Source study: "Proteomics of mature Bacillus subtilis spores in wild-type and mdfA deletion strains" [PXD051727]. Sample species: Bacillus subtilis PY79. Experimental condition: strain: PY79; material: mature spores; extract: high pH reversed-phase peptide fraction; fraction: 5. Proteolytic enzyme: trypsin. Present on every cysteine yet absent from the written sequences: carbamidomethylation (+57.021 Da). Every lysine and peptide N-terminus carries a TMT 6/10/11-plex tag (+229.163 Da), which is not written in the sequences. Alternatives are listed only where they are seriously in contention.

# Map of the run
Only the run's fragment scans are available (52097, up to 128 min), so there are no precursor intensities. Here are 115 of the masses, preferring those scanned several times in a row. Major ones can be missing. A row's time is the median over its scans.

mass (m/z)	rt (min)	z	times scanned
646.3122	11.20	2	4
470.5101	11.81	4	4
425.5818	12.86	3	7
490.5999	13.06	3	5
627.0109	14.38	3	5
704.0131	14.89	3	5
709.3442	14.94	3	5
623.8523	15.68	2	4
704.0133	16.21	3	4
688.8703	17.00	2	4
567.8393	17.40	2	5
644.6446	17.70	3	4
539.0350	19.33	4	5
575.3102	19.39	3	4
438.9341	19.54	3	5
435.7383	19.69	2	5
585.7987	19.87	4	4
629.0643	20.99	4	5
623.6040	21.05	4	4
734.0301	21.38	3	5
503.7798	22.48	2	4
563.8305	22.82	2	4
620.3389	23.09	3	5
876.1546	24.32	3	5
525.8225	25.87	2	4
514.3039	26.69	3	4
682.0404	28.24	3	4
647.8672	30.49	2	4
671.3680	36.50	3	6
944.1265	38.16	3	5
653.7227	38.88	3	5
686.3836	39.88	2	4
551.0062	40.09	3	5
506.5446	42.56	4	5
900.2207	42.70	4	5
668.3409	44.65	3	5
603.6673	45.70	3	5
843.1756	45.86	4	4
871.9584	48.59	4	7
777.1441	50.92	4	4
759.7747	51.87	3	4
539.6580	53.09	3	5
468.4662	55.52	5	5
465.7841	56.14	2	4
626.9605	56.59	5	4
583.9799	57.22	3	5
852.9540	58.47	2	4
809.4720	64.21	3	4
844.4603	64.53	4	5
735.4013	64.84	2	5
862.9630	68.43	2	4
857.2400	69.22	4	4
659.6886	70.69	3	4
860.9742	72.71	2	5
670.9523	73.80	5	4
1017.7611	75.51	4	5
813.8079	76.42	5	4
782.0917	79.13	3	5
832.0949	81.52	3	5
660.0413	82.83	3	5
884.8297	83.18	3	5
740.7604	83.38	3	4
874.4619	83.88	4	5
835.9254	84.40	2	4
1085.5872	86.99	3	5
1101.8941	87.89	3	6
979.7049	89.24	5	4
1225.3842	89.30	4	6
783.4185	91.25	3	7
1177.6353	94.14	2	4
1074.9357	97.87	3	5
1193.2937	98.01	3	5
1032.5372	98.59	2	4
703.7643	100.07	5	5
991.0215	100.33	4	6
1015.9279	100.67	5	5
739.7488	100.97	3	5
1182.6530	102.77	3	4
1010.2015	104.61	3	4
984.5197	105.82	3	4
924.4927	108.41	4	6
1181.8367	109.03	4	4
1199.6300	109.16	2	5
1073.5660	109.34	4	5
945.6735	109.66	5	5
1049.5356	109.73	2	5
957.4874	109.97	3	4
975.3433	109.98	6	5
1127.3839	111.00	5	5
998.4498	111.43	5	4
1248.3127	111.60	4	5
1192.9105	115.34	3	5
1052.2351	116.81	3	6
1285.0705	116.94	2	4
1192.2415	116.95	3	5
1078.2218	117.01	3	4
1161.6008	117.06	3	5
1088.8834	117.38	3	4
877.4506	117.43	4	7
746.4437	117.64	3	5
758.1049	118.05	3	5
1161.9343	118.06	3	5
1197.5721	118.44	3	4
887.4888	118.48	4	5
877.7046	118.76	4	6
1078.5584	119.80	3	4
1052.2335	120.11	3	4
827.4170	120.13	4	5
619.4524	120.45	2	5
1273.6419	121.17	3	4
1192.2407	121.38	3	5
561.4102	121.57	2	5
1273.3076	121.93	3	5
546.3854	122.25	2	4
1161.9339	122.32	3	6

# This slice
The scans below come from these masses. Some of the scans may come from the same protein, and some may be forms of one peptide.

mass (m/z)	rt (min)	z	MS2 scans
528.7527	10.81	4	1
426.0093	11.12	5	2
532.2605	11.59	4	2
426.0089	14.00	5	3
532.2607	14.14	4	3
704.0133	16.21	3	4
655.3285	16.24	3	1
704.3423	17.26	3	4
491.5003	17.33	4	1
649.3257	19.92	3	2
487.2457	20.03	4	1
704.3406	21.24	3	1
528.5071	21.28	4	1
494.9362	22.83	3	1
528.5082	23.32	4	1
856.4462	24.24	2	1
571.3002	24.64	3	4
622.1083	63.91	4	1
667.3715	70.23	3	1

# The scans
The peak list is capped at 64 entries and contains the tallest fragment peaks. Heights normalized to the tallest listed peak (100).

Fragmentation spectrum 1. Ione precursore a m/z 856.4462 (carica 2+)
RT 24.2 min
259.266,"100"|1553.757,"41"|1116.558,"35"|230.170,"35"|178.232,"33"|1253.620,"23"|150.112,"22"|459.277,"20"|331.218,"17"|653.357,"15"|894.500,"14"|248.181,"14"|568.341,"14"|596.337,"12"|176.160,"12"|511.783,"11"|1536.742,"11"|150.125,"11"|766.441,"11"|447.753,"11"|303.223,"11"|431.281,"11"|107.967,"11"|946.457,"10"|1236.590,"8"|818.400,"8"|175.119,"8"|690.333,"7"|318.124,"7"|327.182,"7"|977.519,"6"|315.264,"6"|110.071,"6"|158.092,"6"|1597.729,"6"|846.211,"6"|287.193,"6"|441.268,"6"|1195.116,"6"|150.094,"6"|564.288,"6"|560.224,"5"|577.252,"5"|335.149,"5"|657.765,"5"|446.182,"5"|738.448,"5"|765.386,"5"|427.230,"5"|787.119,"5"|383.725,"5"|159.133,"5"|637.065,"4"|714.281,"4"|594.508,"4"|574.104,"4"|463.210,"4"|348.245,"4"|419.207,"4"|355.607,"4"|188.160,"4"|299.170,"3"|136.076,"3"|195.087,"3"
Matched peaks:
m/z 175.12: y1 +R
m/z 335.15: y2 +C
m/z 463.21: y3 +Q
m/z 577.25: y4 +N
m/z 690.33: y5 +L
m/z 818.40: y6 +Q
m/z 946.46: y7 +Q
m/z 1116.56: y9 +GL
m/z 1253.62: y10 +H
m/z 331.22: b1 +T
m/z 459.28: b2 +Q
m/z 596.34: b3 +H
m/z 653.36: b4 +G
m/z 766.44: b5 +L
m/z 894.50: b6 +Q
m/z 447.75: b6(2+)
m/z 511.78: b7(2+) +Q
m/z 158.09: y1-NH3
m/z 318.12: y2-NH3
m/z 446.18: y3-NH3
m/z 560.22: y4-NH3
m/z 1236.59: y10-NH3
m/z 441.27: b2-H2O
m/z 303.22: a1
m/z 431.28: a2
m/z 568.34: a3
m/z 738.45: a5
m/z 195.09: int HG
m/z 299.17: int GLQ
m/z 427.23: int GLQQ
m/z 110.07: imm H
m/z 230.17: whole tag
Assignment: TQHGLQQLNQCR, probability 99%
Source protein: Uncharacterized protein YxeD (yxeD, P54943)

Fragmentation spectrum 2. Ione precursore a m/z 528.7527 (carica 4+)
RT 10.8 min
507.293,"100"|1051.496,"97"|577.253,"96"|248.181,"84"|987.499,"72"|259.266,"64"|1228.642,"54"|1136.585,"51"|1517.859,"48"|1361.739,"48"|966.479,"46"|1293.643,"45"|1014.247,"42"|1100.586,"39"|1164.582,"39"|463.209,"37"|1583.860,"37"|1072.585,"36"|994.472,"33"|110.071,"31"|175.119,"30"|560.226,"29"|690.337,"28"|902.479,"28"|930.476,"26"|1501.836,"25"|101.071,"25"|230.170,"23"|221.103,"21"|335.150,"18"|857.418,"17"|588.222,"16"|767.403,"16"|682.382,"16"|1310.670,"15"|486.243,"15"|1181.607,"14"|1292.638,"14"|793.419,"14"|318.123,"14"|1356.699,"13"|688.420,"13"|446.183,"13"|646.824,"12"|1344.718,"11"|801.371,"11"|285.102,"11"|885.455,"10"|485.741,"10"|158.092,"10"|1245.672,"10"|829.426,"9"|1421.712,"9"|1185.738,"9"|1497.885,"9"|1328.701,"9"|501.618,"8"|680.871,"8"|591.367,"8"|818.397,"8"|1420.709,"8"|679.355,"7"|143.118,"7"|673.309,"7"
Matched peaks:
m/z 175.12: y1 +R
m/z 335.15: y2 +C
m/z 463.21: y3 +Q
m/z 577.25: y4 +N
m/z 690.34: y5 +L
m/z 857.42: b5
m/z 994.47: b6 +H
m/z 1051.50: b7 +G
m/z 1164.58: b8 +L
m/z 1292.64: b9 +Q
m/z 646.82: b9(2+)
m/z 158.09: y1-NH3
m/z 318.12: y2-NH3
m/z 446.18: y3-NH3
m/z 560.23: y4-NH3
m/z 673.31: y5-NH3
m/z 793.42: b5-CH4SO
m/z 930.48: b6-CH4SO
m/z 987.50: b7-CH4SO
m/z 1100.59: b8-CH4SO
m/z 1228.64: b9-CH4SO
m/z 829.43: a5
m/z 966.48: a6
m/z 1136.59: a8
m/z 101.07: imm Q
m/z 110.07: imm H
m/z 230.17: whole tag
m/z 1293.64: b9 isotope
Assignment: M[Oxidation]HNTQHGLQQ[Deamidated]LNQCR as its M+1 isotope, probability 50%; alternatively M[Oxidation]HNTQHGLQ[Deamidated]QLNQCR as its M+1 isotope, probability 20%; alternatively M[Oxidation]HN[Deamidated]TQ[Deamidated]HGLQQLNQCR, probability 5%; alternatively M[Oxidation]HN[Deamidated]TQHGLQ[Deamidated]QLNQCR, probability 5%; alternatively other, probability 20%
Source protein: Uncharacterized protein YxeD (yxeD, P54943), if the peptide is right

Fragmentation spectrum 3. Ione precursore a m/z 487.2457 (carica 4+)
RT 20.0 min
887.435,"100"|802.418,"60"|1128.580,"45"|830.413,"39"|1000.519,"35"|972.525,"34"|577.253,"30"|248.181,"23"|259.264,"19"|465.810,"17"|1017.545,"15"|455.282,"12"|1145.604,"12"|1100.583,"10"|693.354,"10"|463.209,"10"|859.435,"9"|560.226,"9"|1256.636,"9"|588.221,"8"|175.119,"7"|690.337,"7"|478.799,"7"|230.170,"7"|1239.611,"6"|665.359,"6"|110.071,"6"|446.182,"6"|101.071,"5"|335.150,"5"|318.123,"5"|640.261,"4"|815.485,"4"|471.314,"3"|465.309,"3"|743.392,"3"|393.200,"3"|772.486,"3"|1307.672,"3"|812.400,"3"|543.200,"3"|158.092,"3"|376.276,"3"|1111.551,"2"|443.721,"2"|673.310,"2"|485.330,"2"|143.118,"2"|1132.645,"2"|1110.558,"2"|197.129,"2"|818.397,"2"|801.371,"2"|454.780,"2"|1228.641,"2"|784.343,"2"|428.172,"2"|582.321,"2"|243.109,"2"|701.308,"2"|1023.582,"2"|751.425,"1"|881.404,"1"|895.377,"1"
Against scan 1, the neutral mass is about 234.08 Da heavier. Shared peaks include that scan's y1, y2, y3, y4, y5 and y6. Moved by the same mass: that scan's b2 to 693.35 (b4 here), b3 to 830.41 (b5 here), b4 to 887.44 (b6 here), b5 to 1000.52 (b7 here), b6 to 1128.58 (b8 here).
Matched peaks:
m/z 175.12: y1 +R
m/z 335.15: y2 +C
m/z 463.21: y3 +Q
m/z 577.25: y4 +N
m/z 690.34: y5 +L
m/z 818.40: y6 +Q
m/z 582.32: b3 +HNT
m/z 693.35: b4 +Q[Ammonia-loss]
m/z 830.41: b5 +H
m/z 887.44: b6 +G
m/z 1000.52: b7 +L
m/z 1128.58: b8 +Q
m/z 1256.64: b9 +Q
m/z 158.09: y1-NH3
m/z 318.12: y2-NH3
m/z 446.18: y3-NH3
m/z 560.23: y4-NH3
m/z 673.31: y5-NH3
m/z 801.37: y6-NH3
m/z 812.40: b5-H2O
m/z 1110.56: b8-H2O
m/z 1111.55: b8-NH3
m/z 1239.61: b9-NH3
m/z 665.36: a4
m/z 802.42: a5
m/z 859.44: a6
m/z 972.53: a7
m/z 1100.58: a8
m/z 1228.64: a9
m/z 243.11: int NQ
m/z 101.07: imm Q
m/z 110.07: imm H
m/z 230.17: whole tag
Assignment: HNTQ[Ammonia-loss]HGLQQLNQCR, probability 70%; alternatively HN[Ammonia-loss]TQHGLQQLNQCR, probability 5%; alternatively other, probability 25%
Source protein: Uncharacterized protein YxeD (yxeD, P54943), if the peptide is right

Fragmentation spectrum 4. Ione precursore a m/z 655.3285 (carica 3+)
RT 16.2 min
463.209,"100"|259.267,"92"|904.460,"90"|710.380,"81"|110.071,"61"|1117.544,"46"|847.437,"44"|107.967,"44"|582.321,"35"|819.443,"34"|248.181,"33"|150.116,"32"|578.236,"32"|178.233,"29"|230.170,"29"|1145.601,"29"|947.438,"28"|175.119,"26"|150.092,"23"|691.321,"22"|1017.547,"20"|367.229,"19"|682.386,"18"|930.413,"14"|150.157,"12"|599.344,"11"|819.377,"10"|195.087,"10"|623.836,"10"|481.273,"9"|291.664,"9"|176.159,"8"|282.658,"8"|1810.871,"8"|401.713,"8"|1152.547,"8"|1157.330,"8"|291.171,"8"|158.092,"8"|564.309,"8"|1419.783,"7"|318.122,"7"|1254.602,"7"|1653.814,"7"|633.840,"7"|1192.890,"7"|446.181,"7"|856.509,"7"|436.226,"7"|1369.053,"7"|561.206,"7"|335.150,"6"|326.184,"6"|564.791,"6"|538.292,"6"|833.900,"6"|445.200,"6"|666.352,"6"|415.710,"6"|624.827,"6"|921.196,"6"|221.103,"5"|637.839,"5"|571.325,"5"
Against scan 1, the neutral mass is about 252.09 Da heavier. Shared peaks include that scan's y1, y2 and y3.
Matched peaks:
m/z 175.12: y1 +R
m/z 335.15: y2 +C
m/z 463.21: y3 +Q
m/z 578.24: y4 +N[Deamidated]
m/z 691.32: y5 +L
m/z 819.38: y6 +Q
m/z 947.44: y7 +Q
m/z 1117.54: y9 +GL
m/z 1254.60: y10 +H
m/z 367.23: b1 +H
m/z 481.27: b2 +N
m/z 582.32: b3 +T
m/z 291.66: b3(2+)
m/z 710.38: b4 +Q
m/z 847.44: b5 +H
m/z 904.46: b6 +G
m/z 1017.55: b7 +L
m/z 1145.60: b8 +Q
m/z 158.09: y1-NH3
m/z 318.12: y2-NH3
m/z 445.20: y3-H2O
m/z 446.18: y3-NH3
m/z 561.21: y4-NH3
m/z 930.41: y7-NH3
m/z 564.31: b3-H2O
m/z 282.66: b3-H2O(2+)
m/z 415.71: b5-NH3(2+)
m/z 564.79: b8-NH3(2+)
m/z 682.39: a4
m/z 819.44: a5
m/z 195.09: int HG
m/z 110.07: imm H
m/z 230.17: whole tag
Assignment: HNTQHGLQQLN[Deamidated]QCR, probability 99%
Source protein: Uncharacterized protein YxeD (yxeD, P54943)

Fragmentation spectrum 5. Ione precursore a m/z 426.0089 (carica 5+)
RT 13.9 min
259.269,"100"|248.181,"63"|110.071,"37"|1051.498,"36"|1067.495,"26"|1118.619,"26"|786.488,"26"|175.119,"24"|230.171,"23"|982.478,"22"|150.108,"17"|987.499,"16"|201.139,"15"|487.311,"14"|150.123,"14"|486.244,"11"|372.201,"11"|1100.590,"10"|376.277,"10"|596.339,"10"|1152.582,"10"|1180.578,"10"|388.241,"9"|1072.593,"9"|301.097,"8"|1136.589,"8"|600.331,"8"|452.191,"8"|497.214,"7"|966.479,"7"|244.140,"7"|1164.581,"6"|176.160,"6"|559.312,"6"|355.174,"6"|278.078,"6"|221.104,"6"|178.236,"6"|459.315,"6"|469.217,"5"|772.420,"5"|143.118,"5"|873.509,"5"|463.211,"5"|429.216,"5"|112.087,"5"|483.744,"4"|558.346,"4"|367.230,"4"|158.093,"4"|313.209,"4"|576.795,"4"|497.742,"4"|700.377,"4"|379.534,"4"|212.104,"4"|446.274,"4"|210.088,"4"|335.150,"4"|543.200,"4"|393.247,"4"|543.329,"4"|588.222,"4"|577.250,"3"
Matched peaks:
m/z 175.12: y1 +R
m/z 335.15: y2 +C
m/z 463.21: y3 +Q
m/z 577.25: y4 +N
m/z 1067.50: b7
m/z 1180.58: b8 +L
m/z 158.09: y1-NH3
m/z 1152.58: a8
m/z 110.07: imm H
m/z 112.09: imm R-NH3
m/z 230.17: whole tag
Assignment: M[Dioxidation]HNTQHGLQQLNQCR, probability 40%; alternatively other, probability 60%
Source protein: Uncharacterized protein YxeD (yxeD, P54943), if the peptide is right

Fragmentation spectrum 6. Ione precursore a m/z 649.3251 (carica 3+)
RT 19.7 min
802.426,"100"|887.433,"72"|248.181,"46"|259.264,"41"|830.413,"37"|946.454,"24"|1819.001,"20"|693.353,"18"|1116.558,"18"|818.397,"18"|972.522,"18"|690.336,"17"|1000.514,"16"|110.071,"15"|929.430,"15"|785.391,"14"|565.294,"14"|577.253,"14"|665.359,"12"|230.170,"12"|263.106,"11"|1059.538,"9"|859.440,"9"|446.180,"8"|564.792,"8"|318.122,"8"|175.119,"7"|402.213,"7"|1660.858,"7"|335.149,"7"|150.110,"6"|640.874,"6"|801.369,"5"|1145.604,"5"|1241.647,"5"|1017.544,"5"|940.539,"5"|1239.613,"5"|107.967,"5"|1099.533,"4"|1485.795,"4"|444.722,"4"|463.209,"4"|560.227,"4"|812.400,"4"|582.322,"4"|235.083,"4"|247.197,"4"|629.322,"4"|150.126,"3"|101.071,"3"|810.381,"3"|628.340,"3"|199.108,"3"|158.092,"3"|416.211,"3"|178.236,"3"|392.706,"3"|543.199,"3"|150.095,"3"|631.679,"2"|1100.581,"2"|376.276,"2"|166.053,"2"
Matched peaks:
m/z 175.12: y1 +R
m/z 335.15: y2 +C
m/z 463.21: y3 +Q
m/z 577.25: y4 +N
m/z 690.34: y5 +L
m/z 818.40: y6 +Q
m/z 946.45: y7 +Q
m/z 1059.54: y8 +L
m/z 1116.56: y9 +G
m/z 582.32: b3 +HNT
m/z 693.35: b4 +Q[Ammonia-loss]
m/z 830.41: b5 +H
m/z 887.43: b6 +G
m/z 1000.51: b7 +L
m/z 564.79: b8(2+) +Q
m/z 158.09: y1-NH3
m/z 318.12: y2-NH3
m/z 446.18: y3-NH3
m/z 560.23: y4-NH3
m/z 801.37: y6-NH3
m/z 929.43: y7-NH3
m/z 1099.53: y9-NH3
m/z 565.29: b3-NH3
m/z 812.40: b5-H2O
m/z 1239.61: b9-NH3
m/z 665.36: a4
m/z 859.44: a6
m/z 972.52: a7
m/z 101.07: imm Q
m/z 110.07: imm H
m/z 230.17: whole tag
Assignment: HNTQ[Ammonia-loss]HGLQQLNQCR, probability 35%; alternatively HN[Ammonia-loss]TQHGLQQLNQCR, probability 35%; alternatively other, probability 30%
Source protein: Uncharacterized protein YxeD (yxeD, P54943), if the peptide is right

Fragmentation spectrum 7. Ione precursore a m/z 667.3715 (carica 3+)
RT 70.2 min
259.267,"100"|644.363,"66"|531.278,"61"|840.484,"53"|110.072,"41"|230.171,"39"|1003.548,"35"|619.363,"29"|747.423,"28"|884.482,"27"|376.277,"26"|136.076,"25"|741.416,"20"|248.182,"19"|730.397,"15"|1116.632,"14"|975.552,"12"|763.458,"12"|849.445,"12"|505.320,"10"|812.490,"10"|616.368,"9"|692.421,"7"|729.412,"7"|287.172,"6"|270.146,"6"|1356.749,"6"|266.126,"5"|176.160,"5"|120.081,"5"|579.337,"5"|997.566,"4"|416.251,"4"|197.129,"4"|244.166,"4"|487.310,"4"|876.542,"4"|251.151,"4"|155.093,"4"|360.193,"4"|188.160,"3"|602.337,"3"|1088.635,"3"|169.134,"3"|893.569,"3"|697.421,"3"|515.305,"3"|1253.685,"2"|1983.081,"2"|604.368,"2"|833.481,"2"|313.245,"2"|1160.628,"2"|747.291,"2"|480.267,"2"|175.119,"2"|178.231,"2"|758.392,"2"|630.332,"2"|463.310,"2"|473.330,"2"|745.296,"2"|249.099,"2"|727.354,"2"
Matched peaks:
m/z 376.28: y1 +K
m/z 505.32: y2 +E
m/z 619.36: y3 +N
m/z 747.42: y4 +Q
m/z 884.48: y5 +H
m/z 997.57: y6 +L
m/z 1160.63: y7 +Y
m/z 1356.75: y9 +PV
m/z 416.25: b1 +W
m/z 531.28: b2 +D
m/z 644.36: b3 +I
m/z 741.42: b4 +P
m/z 840.48: b5 +V
m/z 1003.55: b6 +Y
m/z 1116.63: b7 +L
m/z 1253.69: b8 +H
m/z 487.31: y2-H2O
m/z 602.34: y3-NH3
m/z 729.41: y4-H2O
m/z 730.40: y4-NH3
m/z 616.37: a3
m/z 812.49: a5
m/z 975.55: a6
m/z 1088.64: a7
m/z 169.13: int PV-CO
m/z 197.13: int PV
m/z 251.15: int LH
m/z 266.13: int HQ
m/z 360.19: int PVY
m/z 110.07: imm H
m/z 136.08: imm Y
m/z 230.17: whole tag
Assignment: WDIPVYLHQNEK, probability 99%
Source protein: Probable metallo-hydrolase YqgX (yqgX, P54501)

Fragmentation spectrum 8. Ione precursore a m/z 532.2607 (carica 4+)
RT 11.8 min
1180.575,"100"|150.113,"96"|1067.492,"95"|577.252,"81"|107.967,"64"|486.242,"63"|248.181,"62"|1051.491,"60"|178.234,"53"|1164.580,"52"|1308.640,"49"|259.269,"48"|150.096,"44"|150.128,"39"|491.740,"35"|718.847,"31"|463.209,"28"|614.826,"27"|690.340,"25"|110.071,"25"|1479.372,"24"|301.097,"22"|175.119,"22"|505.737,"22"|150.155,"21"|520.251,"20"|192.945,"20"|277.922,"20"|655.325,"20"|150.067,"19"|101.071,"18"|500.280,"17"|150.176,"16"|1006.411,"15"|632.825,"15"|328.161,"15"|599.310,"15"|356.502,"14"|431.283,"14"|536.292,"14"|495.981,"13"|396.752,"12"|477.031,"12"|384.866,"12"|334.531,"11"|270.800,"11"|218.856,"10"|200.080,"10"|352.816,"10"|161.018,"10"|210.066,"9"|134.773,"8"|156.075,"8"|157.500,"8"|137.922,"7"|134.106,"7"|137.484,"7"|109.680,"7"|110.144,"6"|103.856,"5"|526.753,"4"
Matched peaks:
m/z 175.12: y1 +R
m/z 463.21: y3 +QC
m/z 577.25: y4 +N
m/z 690.34: y5 +L
m/z 505.74: b6(2+)
m/z 1067.49: b7 +G
m/z 356.50: b7(3+)
m/z 1180.58: b8 +L
m/z 1308.64: b9 +Q
m/z 718.85: b10(2+) +Q
m/z 101.07: imm Q
m/z 110.07: imm H
Assignment: M[Oxidation]H[Oxidation]NTQHGLQQLNQCR, probability 35%; alternatively M[Oxidation]HNTQH[Oxidation]GLQQLNQCR, probability 35%; alternatively other, probability 30%
Source protein: Uncharacterized protein YxeD (yxeD, P54943), if the peptide is right

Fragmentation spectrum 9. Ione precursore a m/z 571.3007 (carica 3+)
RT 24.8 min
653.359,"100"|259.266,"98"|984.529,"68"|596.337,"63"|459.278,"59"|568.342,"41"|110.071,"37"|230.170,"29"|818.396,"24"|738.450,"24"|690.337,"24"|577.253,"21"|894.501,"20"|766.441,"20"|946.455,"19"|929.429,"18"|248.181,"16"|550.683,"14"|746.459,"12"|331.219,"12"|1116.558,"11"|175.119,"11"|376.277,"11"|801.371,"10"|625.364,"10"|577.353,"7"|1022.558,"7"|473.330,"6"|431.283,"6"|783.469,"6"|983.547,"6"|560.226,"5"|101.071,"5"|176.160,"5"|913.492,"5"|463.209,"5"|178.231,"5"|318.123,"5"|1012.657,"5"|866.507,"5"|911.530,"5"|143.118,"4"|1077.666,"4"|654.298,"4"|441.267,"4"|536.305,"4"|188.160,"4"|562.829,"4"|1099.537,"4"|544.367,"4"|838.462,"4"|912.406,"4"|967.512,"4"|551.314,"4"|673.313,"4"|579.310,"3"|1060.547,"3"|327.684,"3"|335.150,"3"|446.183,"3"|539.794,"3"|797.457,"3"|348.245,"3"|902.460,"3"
Same neutral mass as scan 1, at another charge. Recurring here: that scan's y1, y2, y3, y4, y5, y6, y7 and y9.
Matched peaks:
m/z 175.12: y1 +R
m/z 335.15: y2 +C
m/z 463.21: y3 +Q
m/z 577.25: y4 +N
m/z 690.34: y5 +L
m/z 818.40: y6 +Q
m/z 946.46: y7 +Q
m/z 1116.56: y9 +GL
m/z 331.22: b1 +T
m/z 459.28: b2 +Q
m/z 596.34: b3 +H
m/z 653.36: b4 +G
m/z 766.44: b5 +L
m/z 894.50: b6 +Q
m/z 1022.56: b7 +Q
m/z 318.12: y2-NH3
m/z 446.18: y3-NH3
m/z 560.23: y4-NH3
m/z 673.31: y5-NH3
m/z 801.37: y6-NH3
m/z 929.43: y7-NH3
m/z 1099.54: y9-NH3
m/z 441.27: b2-H2O
m/z 579.31: b3-NH3
m/z 431.28: a2
m/z 568.34: a3
m/z 625.36: a4
m/z 738.45: a5
m/z 866.51: a6
m/z 101.07: imm Q
m/z 110.07: imm H
m/z 230.17: whole tag
Assignment: TQHGLQQLNQCR, probability 99%
Source protein: Uncharacterized protein YxeD (yxeD, P54943)

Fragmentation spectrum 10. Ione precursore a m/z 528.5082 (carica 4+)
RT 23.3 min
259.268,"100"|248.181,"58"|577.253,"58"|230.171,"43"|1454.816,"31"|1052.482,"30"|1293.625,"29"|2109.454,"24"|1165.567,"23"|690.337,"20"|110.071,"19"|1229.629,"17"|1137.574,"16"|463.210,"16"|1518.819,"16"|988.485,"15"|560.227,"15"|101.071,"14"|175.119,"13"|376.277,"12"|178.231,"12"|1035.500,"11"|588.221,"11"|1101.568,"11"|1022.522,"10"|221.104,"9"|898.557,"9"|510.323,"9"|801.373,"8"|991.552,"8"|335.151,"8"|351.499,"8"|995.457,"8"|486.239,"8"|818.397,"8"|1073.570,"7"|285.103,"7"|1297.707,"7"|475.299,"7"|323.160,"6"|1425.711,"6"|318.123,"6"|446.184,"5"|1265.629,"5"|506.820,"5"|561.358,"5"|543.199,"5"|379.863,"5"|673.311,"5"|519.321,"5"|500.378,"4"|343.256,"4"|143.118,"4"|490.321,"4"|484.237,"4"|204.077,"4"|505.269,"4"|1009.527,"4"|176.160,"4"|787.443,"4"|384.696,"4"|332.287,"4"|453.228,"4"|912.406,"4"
Relative to scan 4, this peptide measures about 147.04 Da heavier. The peaks in common include that scan's y1, y2 and y3.
Matched peaks:
m/z 175.12: y1 +R
m/z 335.15: y2 +C
m/z 463.21: y3 +Q
m/z 577.25: y4 +N
m/z 690.34: y5 +L
m/z 818.40: y6 +Q
m/z 995.46: b6
m/z 1052.48: b7 +G
m/z 351.50: b7(3+)
m/z 1165.57: b8 +L
m/z 1293.63: b9 +Q
m/z 318.12: y2-NH3
m/z 446.18: y3-NH3
m/z 560.23: y4-NH3
m/z 673.31: y5-NH3
m/z 801.37: y6-NH3
m/z 988.49: b7-CH4SO
m/z 1101.57: b8-CH4SO
m/z 1229.63: b9-CH4SO
m/z 1137.57: a8
m/z 1265.63: a9
m/z 101.07: imm Q
m/z 110.07: imm H
m/z 230.17: whole tag
Assignment: M[Oxidation]HN[Deamidated]TQHGLQQLNQCR, probability 75%; alternatively M[Oxidation]HNTQ[Deamidated]HGLQQLNQCR, probability 25%
Source protein: Uncharacterized protein YxeD (yxeD, P54943)

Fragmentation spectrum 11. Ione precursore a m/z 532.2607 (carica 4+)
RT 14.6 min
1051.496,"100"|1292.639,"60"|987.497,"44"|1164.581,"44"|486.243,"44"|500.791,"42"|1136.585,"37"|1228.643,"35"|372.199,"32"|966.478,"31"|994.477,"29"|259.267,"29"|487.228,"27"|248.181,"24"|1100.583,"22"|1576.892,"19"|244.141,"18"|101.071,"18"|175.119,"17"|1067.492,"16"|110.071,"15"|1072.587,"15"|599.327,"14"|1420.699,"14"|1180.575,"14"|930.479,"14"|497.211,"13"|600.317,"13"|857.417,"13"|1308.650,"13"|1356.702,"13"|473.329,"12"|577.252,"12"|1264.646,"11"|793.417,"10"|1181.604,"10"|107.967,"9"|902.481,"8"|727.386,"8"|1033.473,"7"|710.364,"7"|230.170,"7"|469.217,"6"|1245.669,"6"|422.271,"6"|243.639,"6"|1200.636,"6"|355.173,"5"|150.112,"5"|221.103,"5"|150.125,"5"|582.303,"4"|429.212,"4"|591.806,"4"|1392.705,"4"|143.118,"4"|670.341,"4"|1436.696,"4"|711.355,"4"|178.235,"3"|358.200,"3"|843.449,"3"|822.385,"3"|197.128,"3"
Matched peaks: -
Assignment: unknown

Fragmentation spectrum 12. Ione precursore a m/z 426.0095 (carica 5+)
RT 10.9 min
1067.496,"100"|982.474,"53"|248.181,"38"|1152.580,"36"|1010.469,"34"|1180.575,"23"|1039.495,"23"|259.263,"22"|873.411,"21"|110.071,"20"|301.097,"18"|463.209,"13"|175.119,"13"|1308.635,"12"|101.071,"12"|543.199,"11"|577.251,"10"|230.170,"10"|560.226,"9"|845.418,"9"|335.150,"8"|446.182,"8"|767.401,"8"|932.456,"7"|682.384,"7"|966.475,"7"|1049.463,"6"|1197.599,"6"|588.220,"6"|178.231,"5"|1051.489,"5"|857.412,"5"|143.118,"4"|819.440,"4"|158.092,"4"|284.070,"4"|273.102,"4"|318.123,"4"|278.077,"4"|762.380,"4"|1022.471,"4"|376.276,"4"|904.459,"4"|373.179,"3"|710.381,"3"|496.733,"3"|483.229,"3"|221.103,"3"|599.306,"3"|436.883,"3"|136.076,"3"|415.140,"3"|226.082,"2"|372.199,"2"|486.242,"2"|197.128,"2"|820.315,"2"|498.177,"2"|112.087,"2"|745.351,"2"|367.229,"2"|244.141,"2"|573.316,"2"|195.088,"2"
Compared with scan 9, this peptide measures about 414.13 Da heavier. The peaks in common include that scan's y1, y2, y3 and y4. Moved by the same mass: scan 9's b1 to 745.35 (b4 here), b2 to 873.41 (b5 here), b3 to 1010.47 (b6 here), b4 to 1067.50 (b7 here), b5 to 1180.58 (b8 here).
Matched peaks:
m/z 175.12: y1 +R
m/z 335.15: y2 +C
m/z 463.21: y3 +Q
m/z 577.25: y4 +N
m/z 745.35: b4
m/z 373.18: b4(2+)
m/z 873.41: b5 +Q
m/z 1010.47: b6 +H
m/z 1067.50: b7 +G
m/z 1180.58: b8 +L
m/z 1308.64: b9 +Q
m/z 436.88: b9(3+)
m/z 158.09: y1-NH3
m/z 318.12: y2-NH3
m/z 446.18: y3-NH3
m/z 560.23: y4-NH3
m/z 496.73: b6-H2O(2+)
m/z 845.42: a5
m/z 982.47: a6
m/z 1039.50: a7
m/z 1152.58: a8
m/z 195.09: int HG
m/z 101.07: imm Q
m/z 110.07: imm H
m/z 112.09: imm R-NH3
m/z 230.17: whole tag
Assignment: M[Oxidation]H[Oxidation]NTQHGLQQLNQCR, probability 70%; alternatively other, probability 30%
Source protein: Uncharacterized protein YxeD (yxeD, P54943), if the peptide is right

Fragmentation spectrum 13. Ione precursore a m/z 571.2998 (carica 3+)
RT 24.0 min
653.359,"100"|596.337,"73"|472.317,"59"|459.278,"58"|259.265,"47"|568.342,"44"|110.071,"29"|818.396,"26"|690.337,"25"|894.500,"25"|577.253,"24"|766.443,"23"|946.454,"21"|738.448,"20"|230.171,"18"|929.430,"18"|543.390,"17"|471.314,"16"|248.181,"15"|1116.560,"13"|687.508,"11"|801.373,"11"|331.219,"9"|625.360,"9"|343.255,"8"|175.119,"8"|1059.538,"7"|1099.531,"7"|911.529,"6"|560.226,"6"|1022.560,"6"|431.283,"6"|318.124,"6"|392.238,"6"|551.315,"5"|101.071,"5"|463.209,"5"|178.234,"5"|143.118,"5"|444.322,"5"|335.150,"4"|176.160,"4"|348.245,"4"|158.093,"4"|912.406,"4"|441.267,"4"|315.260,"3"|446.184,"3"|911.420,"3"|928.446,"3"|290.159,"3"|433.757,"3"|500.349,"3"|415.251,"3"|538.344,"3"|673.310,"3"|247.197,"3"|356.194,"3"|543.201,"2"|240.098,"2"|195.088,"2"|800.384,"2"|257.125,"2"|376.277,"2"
The same neutral mass as scan 1, at another charge and at about the same time. Recurring here: that scan's y1, y2, y3, y4, y5, y6, y7 and y9.
Matched peaks:
m/z 175.12: y1 +R
m/z 335.15: y2 +C
m/z 463.21: y3 +Q
m/z 577.25: y4 +N
m/z 690.34: y5 +L
m/z 818.40: y6 +Q
m/z 946.45: y7 +Q
m/z 1059.54: y8 +L
m/z 1116.56: y9 +G
m/z 331.22: b1 +T
m/z 459.28: b2 +Q
m/z 596.34: b3 +H
m/z 653.36: b4 +G
m/z 766.44: b5 +L
m/z 894.50: b6 +Q
m/z 1022.56: b7 +Q
m/z 158.09: y1-NH3
m/z 318.12: y2-NH3
m/z 446.18: y3-NH3
m/z 560.23: y4-NH3
m/z 673.31: y5-NH3
m/z 801.37: y6-NH3
m/z 929.43: y7-NH3
m/z 1099.53: y9-NH3
m/z 441.27: b2-H2O
m/z 290.16: b3-NH3(2+)
m/z 431.28: a2
m/z 568.34: a3
m/z 625.36: a4
m/z 738.45: a5
m/z 195.09: int HG
m/z 257.13: int QQ
m/z 356.19: int QLN
m/z 101.07: imm Q
m/z 110.07: imm H
m/z 230.17: whole tag
Assignment: TQHGLQQLNQCR, probability 99%
Source protein: Uncharacterized protein YxeD (yxeD, P54943)

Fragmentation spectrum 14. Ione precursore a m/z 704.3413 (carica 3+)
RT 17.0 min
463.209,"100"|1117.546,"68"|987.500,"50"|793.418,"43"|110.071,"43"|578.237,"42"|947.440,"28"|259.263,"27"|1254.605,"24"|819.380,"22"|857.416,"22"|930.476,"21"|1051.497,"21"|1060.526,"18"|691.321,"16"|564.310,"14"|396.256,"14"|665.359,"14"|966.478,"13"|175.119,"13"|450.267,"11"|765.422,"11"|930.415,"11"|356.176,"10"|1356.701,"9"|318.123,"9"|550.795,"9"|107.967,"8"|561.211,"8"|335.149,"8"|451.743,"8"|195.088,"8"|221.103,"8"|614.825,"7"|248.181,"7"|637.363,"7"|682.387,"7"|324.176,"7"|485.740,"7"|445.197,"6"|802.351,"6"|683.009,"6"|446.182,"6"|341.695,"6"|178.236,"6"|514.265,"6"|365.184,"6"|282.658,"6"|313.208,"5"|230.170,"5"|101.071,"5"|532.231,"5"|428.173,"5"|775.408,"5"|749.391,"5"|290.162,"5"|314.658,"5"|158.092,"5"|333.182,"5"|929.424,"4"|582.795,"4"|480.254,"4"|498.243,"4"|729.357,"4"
Against scan 4, this peptide measures about 147.04 Da heavier. Recurring here: scan 4's y2, y3, y4, y5, y6, y7, y9 and y10. Moved by the same mass, divided by the ion's charge: that scan's b1 to 514.27 (b2 here), b3 to 729.36 (b4 here), b3(2+) to 365.18 (b4(2+) here), b4 to 857.42 (b5 here), b6 to 1051.50 (b7 here).
Matched peaks:
m/z 175.12: y1 +R
m/z 335.15: y2 +C
m/z 463.21: y3 +Q
m/z 578.24: y4 +N[Deamidated]
m/z 691.32: y5 +L
m/z 819.38: y6 +Q
m/z 947.44: y7 +Q
m/z 1060.53: y8 +L
m/z 1117.55: y9 +G
m/z 1254.61: y10 +H
m/z 514.27: b2 +M[Oxidation]H
m/z 314.66: b3(2+) +N
m/z 729.36: b4 +T
m/z 365.18: b4(2+)
m/z 857.42: b5 +Q
m/z 1051.50: b7 +HG
m/z 582.80: b8(2+) +L
m/z 158.09: y1-NH3
m/z 318.12: y2-NH3
m/z 445.20: y3-H2O
m/z 446.18: y3-NH3
m/z 561.21: y4-NH3
m/z 802.35: y6-NH3
m/z 930.42: y7-NH3
m/z 450.27: b2-CH4SO
m/z 564.31: b3-CH4SO
m/z 665.36: b4-CH4SO
m/z 356.18: b4-H2O(2+)
m/z 793.42: b5-CH4SO
m/z 930.48: b6-CH4SO
m/z 987.50: b7-CH4SO
m/z 1356.70: b10-CH4SO
m/z 683.01: precursor-CH4SO(3+)
m/z 195.09: int HG
m/z 101.07: imm Q
m/z 110.07: imm H
m/z 230.17: whole tag
Assignment: M[Oxidation]HNTQHGLQQLN[Deamidated]QCR, probability 99%
Source protein: Uncharacterized protein YxeD (yxeD, P54943)

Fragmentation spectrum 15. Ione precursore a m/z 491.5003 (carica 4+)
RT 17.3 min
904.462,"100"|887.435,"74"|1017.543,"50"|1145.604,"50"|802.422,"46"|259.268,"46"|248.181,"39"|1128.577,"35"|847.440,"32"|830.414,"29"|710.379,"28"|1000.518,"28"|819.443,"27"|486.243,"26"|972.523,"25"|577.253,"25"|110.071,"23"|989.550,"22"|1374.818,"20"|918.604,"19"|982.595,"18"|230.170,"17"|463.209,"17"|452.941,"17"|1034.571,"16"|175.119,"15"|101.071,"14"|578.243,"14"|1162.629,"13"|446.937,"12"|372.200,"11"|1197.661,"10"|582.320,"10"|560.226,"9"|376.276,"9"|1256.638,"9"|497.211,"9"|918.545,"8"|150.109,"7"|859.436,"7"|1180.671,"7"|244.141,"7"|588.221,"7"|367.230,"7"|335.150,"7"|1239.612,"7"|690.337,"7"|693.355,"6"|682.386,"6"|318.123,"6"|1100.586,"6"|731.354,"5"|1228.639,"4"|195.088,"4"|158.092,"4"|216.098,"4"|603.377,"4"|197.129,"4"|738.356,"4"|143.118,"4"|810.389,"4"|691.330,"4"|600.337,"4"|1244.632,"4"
Compared with scan 4, the neutral mass is about 0.99 Da lighter. Shared peaks include that scan's b4, b5, b6, b7, b8, y1, y2 and y3. Shifted by that mass: scan 4's y4 to 577.25, y5 to 690.34.
Matched peaks:
m/z 175.12: y1 +R
m/z 335.15: y2 +C
m/z 463.21: y3 +Q
m/z 577.25: y4 +N
m/z 690.34: y5 +L
m/z 367.23: b1 +H
m/z 582.32: b3 +NT
m/z 710.38: b4 +Q
m/z 847.44: b5 +H
m/z 904.46: b6 +G
m/z 1017.54: b7 +L
m/z 1145.60: b8 +Q
m/z 158.09: y1-NH3
m/z 318.12: y2-NH3
m/z 560.23: y4-NH3
m/z 693.36: b4-NH3
m/z 830.41: b5-NH3
m/z 887.44: b6-NH3
m/z 1000.52: b7-NH3
m/z 1128.58: b8-NH3
m/z 1256.64: b9-NH3
m/z 682.39: a4
m/z 819.44: a5
m/z 989.55: a7
m/z 195.09: int HG
m/z 216.10: int NT
m/z 101.07: imm Q
m/z 110.07: imm H
m/z 230.17: whole tag
Assignment: HNTQHGLQQLNQCR, probability 99%
Source protein: Uncharacterized protein YxeD (yxeD, P54943)

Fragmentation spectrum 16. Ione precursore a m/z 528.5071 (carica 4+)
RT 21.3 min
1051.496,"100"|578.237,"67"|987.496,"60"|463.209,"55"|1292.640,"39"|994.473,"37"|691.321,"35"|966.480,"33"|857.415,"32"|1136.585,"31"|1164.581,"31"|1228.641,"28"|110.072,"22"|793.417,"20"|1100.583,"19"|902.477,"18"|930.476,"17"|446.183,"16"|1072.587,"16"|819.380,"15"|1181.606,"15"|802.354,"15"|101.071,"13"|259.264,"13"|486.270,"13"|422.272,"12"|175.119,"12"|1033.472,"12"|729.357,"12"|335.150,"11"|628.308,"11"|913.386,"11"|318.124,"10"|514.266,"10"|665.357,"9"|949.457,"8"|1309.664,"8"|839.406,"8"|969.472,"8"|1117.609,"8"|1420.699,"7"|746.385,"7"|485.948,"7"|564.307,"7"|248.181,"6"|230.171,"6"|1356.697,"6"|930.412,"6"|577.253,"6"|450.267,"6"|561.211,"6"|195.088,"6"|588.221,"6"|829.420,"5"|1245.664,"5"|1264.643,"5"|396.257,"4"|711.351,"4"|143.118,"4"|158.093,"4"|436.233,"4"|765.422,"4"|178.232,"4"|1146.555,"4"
Same neutral mass as scan 14, in a different charge state, but 4 min later. Recurring here: scan 14's b5, b7, y1, y2, y3, y4, y5 and y6.
Matched peaks:
m/z 175.12: y1 +R
m/z 335.15: y2 +C
m/z 463.21: y3 +Q
m/z 578.24: y4 +N[Deamidated]
m/z 691.32: y5 +L
m/z 819.38: y6 +Q
m/z 514.27: b2 +M[Oxidation]H
m/z 628.31: b3 +N
m/z 729.36: b4 +T
m/z 857.42: b5 +Q
m/z 994.47: b6 +H
m/z 1051.50: b7 +G
m/z 1164.58: b8 +L
m/z 1292.64: b9 +Q
m/z 1420.70: b10 +Q
m/z 158.09: y1-NH3
m/z 318.12: y2-NH3
m/z 446.18: y3-NH3
m/z 561.21: y4-NH3
m/z 802.35: y6-NH3
m/z 930.41: y7-NH3
m/z 450.27: b2-CH4SO
m/z 564.31: b3-CH4SO
m/z 665.36: b4-CH4SO
m/z 711.35: b4-H2O
m/z 793.42: b5-CH4SO
m/z 839.41: b5-H2O
m/z 930.48: b6-CH4SO
m/z 987.50: b7-CH4SO
m/z 1100.58: b8-CH4SO
m/z 1228.64: b9-CH4SO
m/z 1356.70: b10-CH4SO
m/z 486.27: a2
m/z 829.42: a5
m/z 966.48: a6
m/z 1136.59: a8
m/z 1264.64: a9
m/z 195.09: int HG
m/z 436.23: int QHGL
m/z 101.07: imm Q
m/z 110.07: imm H
m/z 230.17: whole tag
Assignment: M[Oxidation]HNTQHGLQQLN[Deamidated]QCR, probability 90%; alternatively MH[Oxidation]NTQHGLQQLN[Deamidated]QCR, probability 5%
Source protein: Uncharacterized protein YxeD (yxeD, P54943)

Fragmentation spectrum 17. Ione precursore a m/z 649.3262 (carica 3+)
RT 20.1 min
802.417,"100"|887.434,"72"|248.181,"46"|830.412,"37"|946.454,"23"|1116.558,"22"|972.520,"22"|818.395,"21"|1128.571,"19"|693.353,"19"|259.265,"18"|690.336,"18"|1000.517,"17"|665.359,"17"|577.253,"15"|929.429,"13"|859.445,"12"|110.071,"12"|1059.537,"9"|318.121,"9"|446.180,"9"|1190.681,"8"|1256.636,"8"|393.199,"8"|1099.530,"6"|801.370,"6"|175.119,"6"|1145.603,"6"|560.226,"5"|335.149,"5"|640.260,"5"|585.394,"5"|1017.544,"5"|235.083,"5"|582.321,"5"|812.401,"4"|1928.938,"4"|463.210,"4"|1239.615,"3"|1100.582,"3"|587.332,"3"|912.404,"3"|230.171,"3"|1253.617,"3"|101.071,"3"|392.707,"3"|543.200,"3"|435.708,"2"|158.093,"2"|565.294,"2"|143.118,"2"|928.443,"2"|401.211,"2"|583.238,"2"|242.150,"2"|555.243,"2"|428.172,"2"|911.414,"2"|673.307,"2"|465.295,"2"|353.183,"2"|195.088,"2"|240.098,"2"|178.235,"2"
Against scan 15, this peptide measures about 17.02 Da lighter. The peaks in common include scan 15's b3, y1, y2, y3, y4 and y5. Moved by the same mass: that scan's b4 to 693.35, b5 to 830.41, b6 to 887.43, b7 to 1000.52, b8 to 1128.57.
Matched peaks:
m/z 175.12: y1 +R
m/z 335.15: y2 +C
m/z 463.21: y3 +Q
m/z 577.25: y4 +N
m/z 690.34: y5 +L
m/z 818.40: y6 +Q
m/z 946.45: y7 +Q
m/z 1059.54: y8 +L
m/z 1116.56: y9 +G
m/z 1253.62: y10 +H
m/z 582.32: b3 +HNT
m/z 693.35: b4 +Q[Ammonia-loss]
m/z 830.41: b5 +H
m/z 887.43: b6 +G
m/z 1000.52: b7 +L
m/z 1128.57: b8 +Q
m/z 1256.64: b9 +Q
m/z 158.09: y1-NH3
m/z 318.12: y2-NH3
m/z 446.18: y3-NH3
m/z 560.23: y4-NH3
m/z 673.31: y5-NH3
m/z 801.37: y6-NH3
m/z 929.43: y7-NH3
m/z 1099.53: y9-NH3
m/z 565.29: b3-NH3
m/z 812.40: b5-H2O
m/z 435.71: b6-NH3(2+)
m/z 1239.62: b9-NH3
m/z 665.36: a4
m/z 802.42: a5
m/z 972.52: a7
m/z 1100.58: a8
m/z 195.09: int HG
m/z 242.15: int LQ
m/z 101.07: imm Q
m/z 110.07: imm H
m/z 230.17: whole tag
Assignment: HNTQ[Ammonia-loss]HGLQQLNQCR, probability 65%; alternatively HN[Ammonia-loss]TQHGLQQLNQCR, probability 5%; alternatively other, probability 30%
Source protein: Uncharacterized protein YxeD (yxeD, P54943), if the peptide is right

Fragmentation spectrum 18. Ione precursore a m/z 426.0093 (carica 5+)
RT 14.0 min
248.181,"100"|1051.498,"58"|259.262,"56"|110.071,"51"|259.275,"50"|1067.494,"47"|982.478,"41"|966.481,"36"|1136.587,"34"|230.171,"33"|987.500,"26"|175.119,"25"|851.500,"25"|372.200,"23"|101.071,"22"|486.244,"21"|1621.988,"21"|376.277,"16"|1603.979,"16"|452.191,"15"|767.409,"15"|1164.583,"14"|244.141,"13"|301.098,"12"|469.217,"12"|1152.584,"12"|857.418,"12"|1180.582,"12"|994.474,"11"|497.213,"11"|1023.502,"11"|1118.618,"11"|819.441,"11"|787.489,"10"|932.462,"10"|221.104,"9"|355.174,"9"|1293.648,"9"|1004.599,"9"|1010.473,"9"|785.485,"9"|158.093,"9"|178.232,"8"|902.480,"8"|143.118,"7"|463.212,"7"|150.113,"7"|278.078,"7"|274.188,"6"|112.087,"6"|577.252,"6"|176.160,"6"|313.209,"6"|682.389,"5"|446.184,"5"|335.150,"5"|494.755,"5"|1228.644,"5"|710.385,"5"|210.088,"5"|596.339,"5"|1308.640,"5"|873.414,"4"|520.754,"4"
Against scan 15, the neutral mass is about 163.04 Da heavier. Recurring here: that scan's y1, y2, y3 and y4. Moved by the same mass: that scan's b4 to 873.41 (b5 here), b5 to 1010.47 (b6 here), b6 to 1067.49 (b7 here), b7 to 1180.58 (b8 here), b8 to 1308.64 (b9 here).
Matched peaks:
m/z 175.12: y1 +R
m/z 335.15: y2 +C
m/z 463.21: y3 +Q
m/z 577.25: y4 +N
m/z 873.41: b5
m/z 1010.47: b6 +H
m/z 1067.49: b7 +G
m/z 1180.58: b8 +L
m/z 1308.64: b9 +Q
m/z 158.09: y1-NH3
m/z 446.18: y3-NH3
m/z 982.48: a6
m/z 1152.58: a8
m/z 101.07: imm Q
m/z 110.07: imm H
m/z 112.09: imm R-NH3
m/z 230.17: whole tag
Assignment: M[Dioxidation]HNTQHGLQQLNQCR, probability 85%; alternatively other, probability 15%
Source protein: Uncharacterized protein YxeD (yxeD, P54943)

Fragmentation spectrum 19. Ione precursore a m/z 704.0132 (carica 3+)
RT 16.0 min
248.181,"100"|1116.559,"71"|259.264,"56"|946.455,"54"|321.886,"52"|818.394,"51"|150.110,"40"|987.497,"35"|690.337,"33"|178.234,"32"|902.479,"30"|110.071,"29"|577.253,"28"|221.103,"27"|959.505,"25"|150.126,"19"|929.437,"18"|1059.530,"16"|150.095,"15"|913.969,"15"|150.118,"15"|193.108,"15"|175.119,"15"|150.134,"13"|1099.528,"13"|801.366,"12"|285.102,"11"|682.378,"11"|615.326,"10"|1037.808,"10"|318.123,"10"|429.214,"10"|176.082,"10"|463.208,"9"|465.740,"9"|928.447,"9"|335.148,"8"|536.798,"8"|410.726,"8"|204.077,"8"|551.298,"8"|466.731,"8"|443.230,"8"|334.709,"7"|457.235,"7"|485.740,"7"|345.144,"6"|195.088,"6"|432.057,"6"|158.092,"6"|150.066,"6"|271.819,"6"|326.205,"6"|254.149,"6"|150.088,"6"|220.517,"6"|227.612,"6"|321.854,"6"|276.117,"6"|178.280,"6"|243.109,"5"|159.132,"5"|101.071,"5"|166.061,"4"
Compared with scan 16, the neutral mass is about 0.98 Da lighter. Recurring here: scan 16's y1, y2 and y3. Moved by the same mass: that scan's y4 to 577.25, y5 to 690.34, y6 to 818.39.
Matched peaks:
m/z 175.12: y1 +R
m/z 335.15: y2 +C
m/z 463.21: y3 +Q
m/z 577.25: y4 +N
m/z 690.34: y5 +L
m/z 818.39: y6 +Q
m/z 946.46: y7 +Q
m/z 1059.53: y8 +L
m/z 1116.56: y9 +G
m/z 429.21: b5(2+)
m/z 158.09: y1-NH3
m/z 318.12: y2-NH3
m/z 801.37: y6-NH3
m/z 929.44: y7-NH3
m/z 1099.53: y9-NH3
m/z 987.50: b7-CH4SO
m/z 101.07: imm Q
m/z 110.07: imm H
Assignment: M[Oxidation]HNTQHGLQQLNQCR, probability 99%
Source protein: Uncharacterized protein YxeD (yxeD, P54943)

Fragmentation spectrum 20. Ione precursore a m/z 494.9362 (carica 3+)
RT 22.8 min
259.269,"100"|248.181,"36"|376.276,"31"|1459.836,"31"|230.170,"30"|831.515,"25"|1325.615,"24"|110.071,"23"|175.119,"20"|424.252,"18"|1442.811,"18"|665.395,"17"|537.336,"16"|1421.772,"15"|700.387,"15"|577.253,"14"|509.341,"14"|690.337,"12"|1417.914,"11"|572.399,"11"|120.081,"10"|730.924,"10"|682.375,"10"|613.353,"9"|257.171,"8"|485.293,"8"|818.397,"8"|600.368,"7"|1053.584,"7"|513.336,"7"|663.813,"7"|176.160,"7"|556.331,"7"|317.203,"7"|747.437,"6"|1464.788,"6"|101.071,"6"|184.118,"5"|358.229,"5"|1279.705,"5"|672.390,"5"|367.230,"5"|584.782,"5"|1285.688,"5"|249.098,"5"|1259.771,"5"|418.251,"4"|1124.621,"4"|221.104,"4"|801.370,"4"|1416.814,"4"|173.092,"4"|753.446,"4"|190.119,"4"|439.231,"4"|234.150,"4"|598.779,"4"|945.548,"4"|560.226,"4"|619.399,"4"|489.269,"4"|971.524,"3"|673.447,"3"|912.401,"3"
Compared with scan 13, this peptide measures about 229.09 Da lighter. The peaks in common include scan 13's y1, y4, y5 and y6. Moved by the same mass: scan 13's b6 to 665.40 (b4 here).
Matched peaks:
m/z 175.12: y1 +R
m/z 577.25: y4 +NQC
m/z 690.34: y5 +L
m/z 818.40: y6 +Q
m/z 367.23: b1 +H
m/z 184.12: b1(2+)
m/z 424.25: b2 +G
m/z 537.34: b3 +L
m/z 665.40: b4 +Q
m/z 560.23: y4-NH3
m/z 801.37: y6-NH3
m/z 509.34: a3
m/z 101.07: imm Q
m/z 110.07: imm H
m/z 230.17: whole tag
Assignment: HGLQQLNQCR, probability 90%
Source protein: Uncharacterized protein YxeD (yxeD, P54943)

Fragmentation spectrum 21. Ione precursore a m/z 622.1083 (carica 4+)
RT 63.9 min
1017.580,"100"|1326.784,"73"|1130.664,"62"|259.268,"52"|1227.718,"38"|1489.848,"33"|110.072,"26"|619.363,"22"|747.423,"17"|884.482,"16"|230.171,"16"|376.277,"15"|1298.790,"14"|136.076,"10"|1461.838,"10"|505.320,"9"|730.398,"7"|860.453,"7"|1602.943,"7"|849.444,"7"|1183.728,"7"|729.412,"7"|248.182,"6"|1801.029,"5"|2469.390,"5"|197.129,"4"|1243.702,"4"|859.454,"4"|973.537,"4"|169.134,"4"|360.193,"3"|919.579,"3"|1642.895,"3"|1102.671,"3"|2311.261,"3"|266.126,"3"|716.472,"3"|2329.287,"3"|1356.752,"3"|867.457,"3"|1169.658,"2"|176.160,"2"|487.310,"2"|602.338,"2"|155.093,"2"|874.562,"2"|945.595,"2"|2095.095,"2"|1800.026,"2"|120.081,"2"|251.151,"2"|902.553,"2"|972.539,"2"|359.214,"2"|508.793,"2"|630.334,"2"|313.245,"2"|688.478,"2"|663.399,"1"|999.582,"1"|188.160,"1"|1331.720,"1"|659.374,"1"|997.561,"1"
Compared with scan 7, the neutral mass is about 485.31 Da heavier. Shared peaks include scan 7's y1, y2, y3, y4, y5, y6 and y9.
Matched peaks:
m/z 376.28: y1 +K
m/z 505.32: y2 +E
m/z 619.36: y3 +N
m/z 747.42: y4 +Q
m/z 884.48: y5 +H
m/z 997.56: y6 +L
m/z 1356.75: y9 +PVY
m/z 663.40: b7(2+)
m/z 487.31: y2-H2O
m/z 602.34: y3-NH3
m/z 729.41: y4-H2O
m/z 730.40: y4-NH3
m/z 867.46: y5-NH3
m/z 360.19: int PVY
m/z 659.37: int KWD
m/z 110.07: imm H
m/z 136.08: imm Y
m/z 230.17: whole tag
Assignment: QKWDIPVYLHQNEK, probability 99%
Source protein: a variant or close relative of Probable metallo-hydrolase YqgX (yqgX, P54501)

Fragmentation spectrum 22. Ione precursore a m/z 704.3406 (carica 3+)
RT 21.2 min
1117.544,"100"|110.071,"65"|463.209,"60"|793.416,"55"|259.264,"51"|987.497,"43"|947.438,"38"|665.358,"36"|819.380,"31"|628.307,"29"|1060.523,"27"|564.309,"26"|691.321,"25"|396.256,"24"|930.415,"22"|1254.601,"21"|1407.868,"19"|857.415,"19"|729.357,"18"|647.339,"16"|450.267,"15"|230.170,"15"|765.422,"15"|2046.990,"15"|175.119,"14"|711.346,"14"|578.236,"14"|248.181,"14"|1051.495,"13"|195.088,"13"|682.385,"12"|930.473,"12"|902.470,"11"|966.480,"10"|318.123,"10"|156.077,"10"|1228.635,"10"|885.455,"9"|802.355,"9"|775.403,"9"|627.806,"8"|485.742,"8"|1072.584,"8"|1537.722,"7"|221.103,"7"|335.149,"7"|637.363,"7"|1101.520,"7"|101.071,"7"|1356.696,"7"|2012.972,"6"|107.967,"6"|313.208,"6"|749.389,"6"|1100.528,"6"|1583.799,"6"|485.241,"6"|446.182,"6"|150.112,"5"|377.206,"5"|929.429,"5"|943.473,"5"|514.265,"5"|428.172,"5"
Same neutral mass as scan 16, at another charge and at about the same time. Shared peaks include that scan's b5, b7, y1, y2, y3, y4, y5 and y6.
Matched peaks:
m/z 175.12: y1 +R
m/z 335.15: y2 +C
m/z 463.21: y3 +Q
m/z 578.24: y4 +N[Deamidated]
m/z 691.32: y5 +L
m/z 819.38: y6 +Q
m/z 947.44: y7 +Q
m/z 1060.52: y8 +L
m/z 1117.54: y9 +G
m/z 1254.60: y10 +H
m/z 627.81: y10(2+)
m/z 377.21: b1 +M[Oxidation]
m/z 514.27: b2 +H
m/z 628.31: b3 +N
m/z 729.36: b4 +T
m/z 857.42: b5 +Q
m/z 1051.50: b7 +HG
m/z 318.12: y2-NH3
m/z 446.18: y3-NH3
m/z 802.36: y6-NH3
m/z 930.42: y7-NH3
m/z 450.27: b2-CH4SO
m/z 564.31: b3-CH4SO
m/z 665.36: b4-CH4SO
m/z 711.35: b4-H2O
m/z 793.42: b5-CH4SO
m/z 930.47: b6-CH4SO
m/z 987.50: b7-CH4SO
m/z 1228.64: b9-CH4SO
m/z 1356.70: b10-CH4SO
m/z 195.09: int HG
m/z 101.07: imm Q
m/z 110.07: imm H
m/z 230.17: whole tag
Assignment: M[Oxidation]HNTQHGLQQLN[Deamidated]QCR, probability 99%
Source protein: Uncharacterized protein YxeD (yxeD, P54943)

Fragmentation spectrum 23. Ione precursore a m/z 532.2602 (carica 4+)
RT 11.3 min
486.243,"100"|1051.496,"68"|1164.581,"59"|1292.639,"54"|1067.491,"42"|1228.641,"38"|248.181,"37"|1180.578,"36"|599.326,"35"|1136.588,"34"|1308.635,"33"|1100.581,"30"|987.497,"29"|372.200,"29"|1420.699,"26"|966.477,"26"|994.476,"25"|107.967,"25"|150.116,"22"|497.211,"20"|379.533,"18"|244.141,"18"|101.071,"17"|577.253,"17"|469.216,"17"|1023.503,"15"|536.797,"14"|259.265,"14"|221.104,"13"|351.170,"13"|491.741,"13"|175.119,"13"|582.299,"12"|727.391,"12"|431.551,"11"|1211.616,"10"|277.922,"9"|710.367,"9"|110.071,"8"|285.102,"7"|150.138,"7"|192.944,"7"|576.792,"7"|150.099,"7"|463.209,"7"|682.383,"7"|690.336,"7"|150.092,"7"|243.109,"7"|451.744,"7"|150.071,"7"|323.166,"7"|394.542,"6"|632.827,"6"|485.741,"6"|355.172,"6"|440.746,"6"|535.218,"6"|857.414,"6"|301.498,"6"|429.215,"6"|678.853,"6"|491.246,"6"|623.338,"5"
Matched peaks: -
Assignment: none found

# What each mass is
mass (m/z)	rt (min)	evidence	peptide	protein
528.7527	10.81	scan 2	M[Oxidation]HNTQHGLQQ[Deamidated]LNQCR as its M+1 isotope (only a guess)	yxeD, if the peptide is right
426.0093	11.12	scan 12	M[Oxidation]H[Oxidation]NTQHGLQQLNQCR (uncertain)	yxeD, if the peptide is right
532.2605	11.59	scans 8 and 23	M[Oxidation]H[Oxidation]NTQHGLQQLNQCR (only a guess)	yxeD, if the peptide is right
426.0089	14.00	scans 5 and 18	M[Dioxidation]HNTQHGLQQLNQCR	yxeD
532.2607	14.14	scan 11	unknown	-
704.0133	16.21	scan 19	M[Oxidation]HNTQHGLQQLNQCR	yxeD
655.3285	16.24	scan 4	HNTQHGLQQLN[Deamidated]QCR	yxeD
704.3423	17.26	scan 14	M[Oxidation]HNTQHGLQQLN[Deamidated]QCR	yxeD
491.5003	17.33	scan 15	HNTQHGLQQLNQCR	yxeD
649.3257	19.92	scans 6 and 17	HNTQ[Ammonia-loss]HGLQQLNQCR (uncertain)	yxeD, if the peptide is right
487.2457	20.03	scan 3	HNTQ[Ammonia-loss]HGLQQLNQCR (uncertain)	yxeD, if the peptide is right
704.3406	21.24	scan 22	M[Oxidation]HNTQHGLQQLN[Deamidated]QCR	yxeD
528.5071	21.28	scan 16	M[Oxidation]HNTQHGLQQLN[Deamidated]QCR (site uncertain)	yxeD
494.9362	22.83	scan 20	HGLQQLNQCR	yxeD
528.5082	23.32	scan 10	M[Oxidation]HN[Deamidated]TQHGLQQLNQCR (site uncertain)	yxeD
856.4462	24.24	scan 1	TQHGLQQLNQCR	yxeD
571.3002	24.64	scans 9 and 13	TQHGLQQLNQCR	yxeD
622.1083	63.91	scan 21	QKWDIPVYLHQNEK	a variant or close relative of yqgX
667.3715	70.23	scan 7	WDIPVYLHQNEK	yqgX

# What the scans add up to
- Scans 1, 4, 9, 10, 13, 14, 15, 16, 18, 19, 20 and 22: 4 peptides of Uncharacterized protein YxeD (yxeD, P54943). These scans cover residues 1-15 of its 117 residues. Scans 2, 3, 5, 6, 8, 12 and 17 may belong here too.
- Scans 7 and 21: 2 peptides of Probable metallo-hydrolase YqgX (yqgX, P54501) or of its close relatives.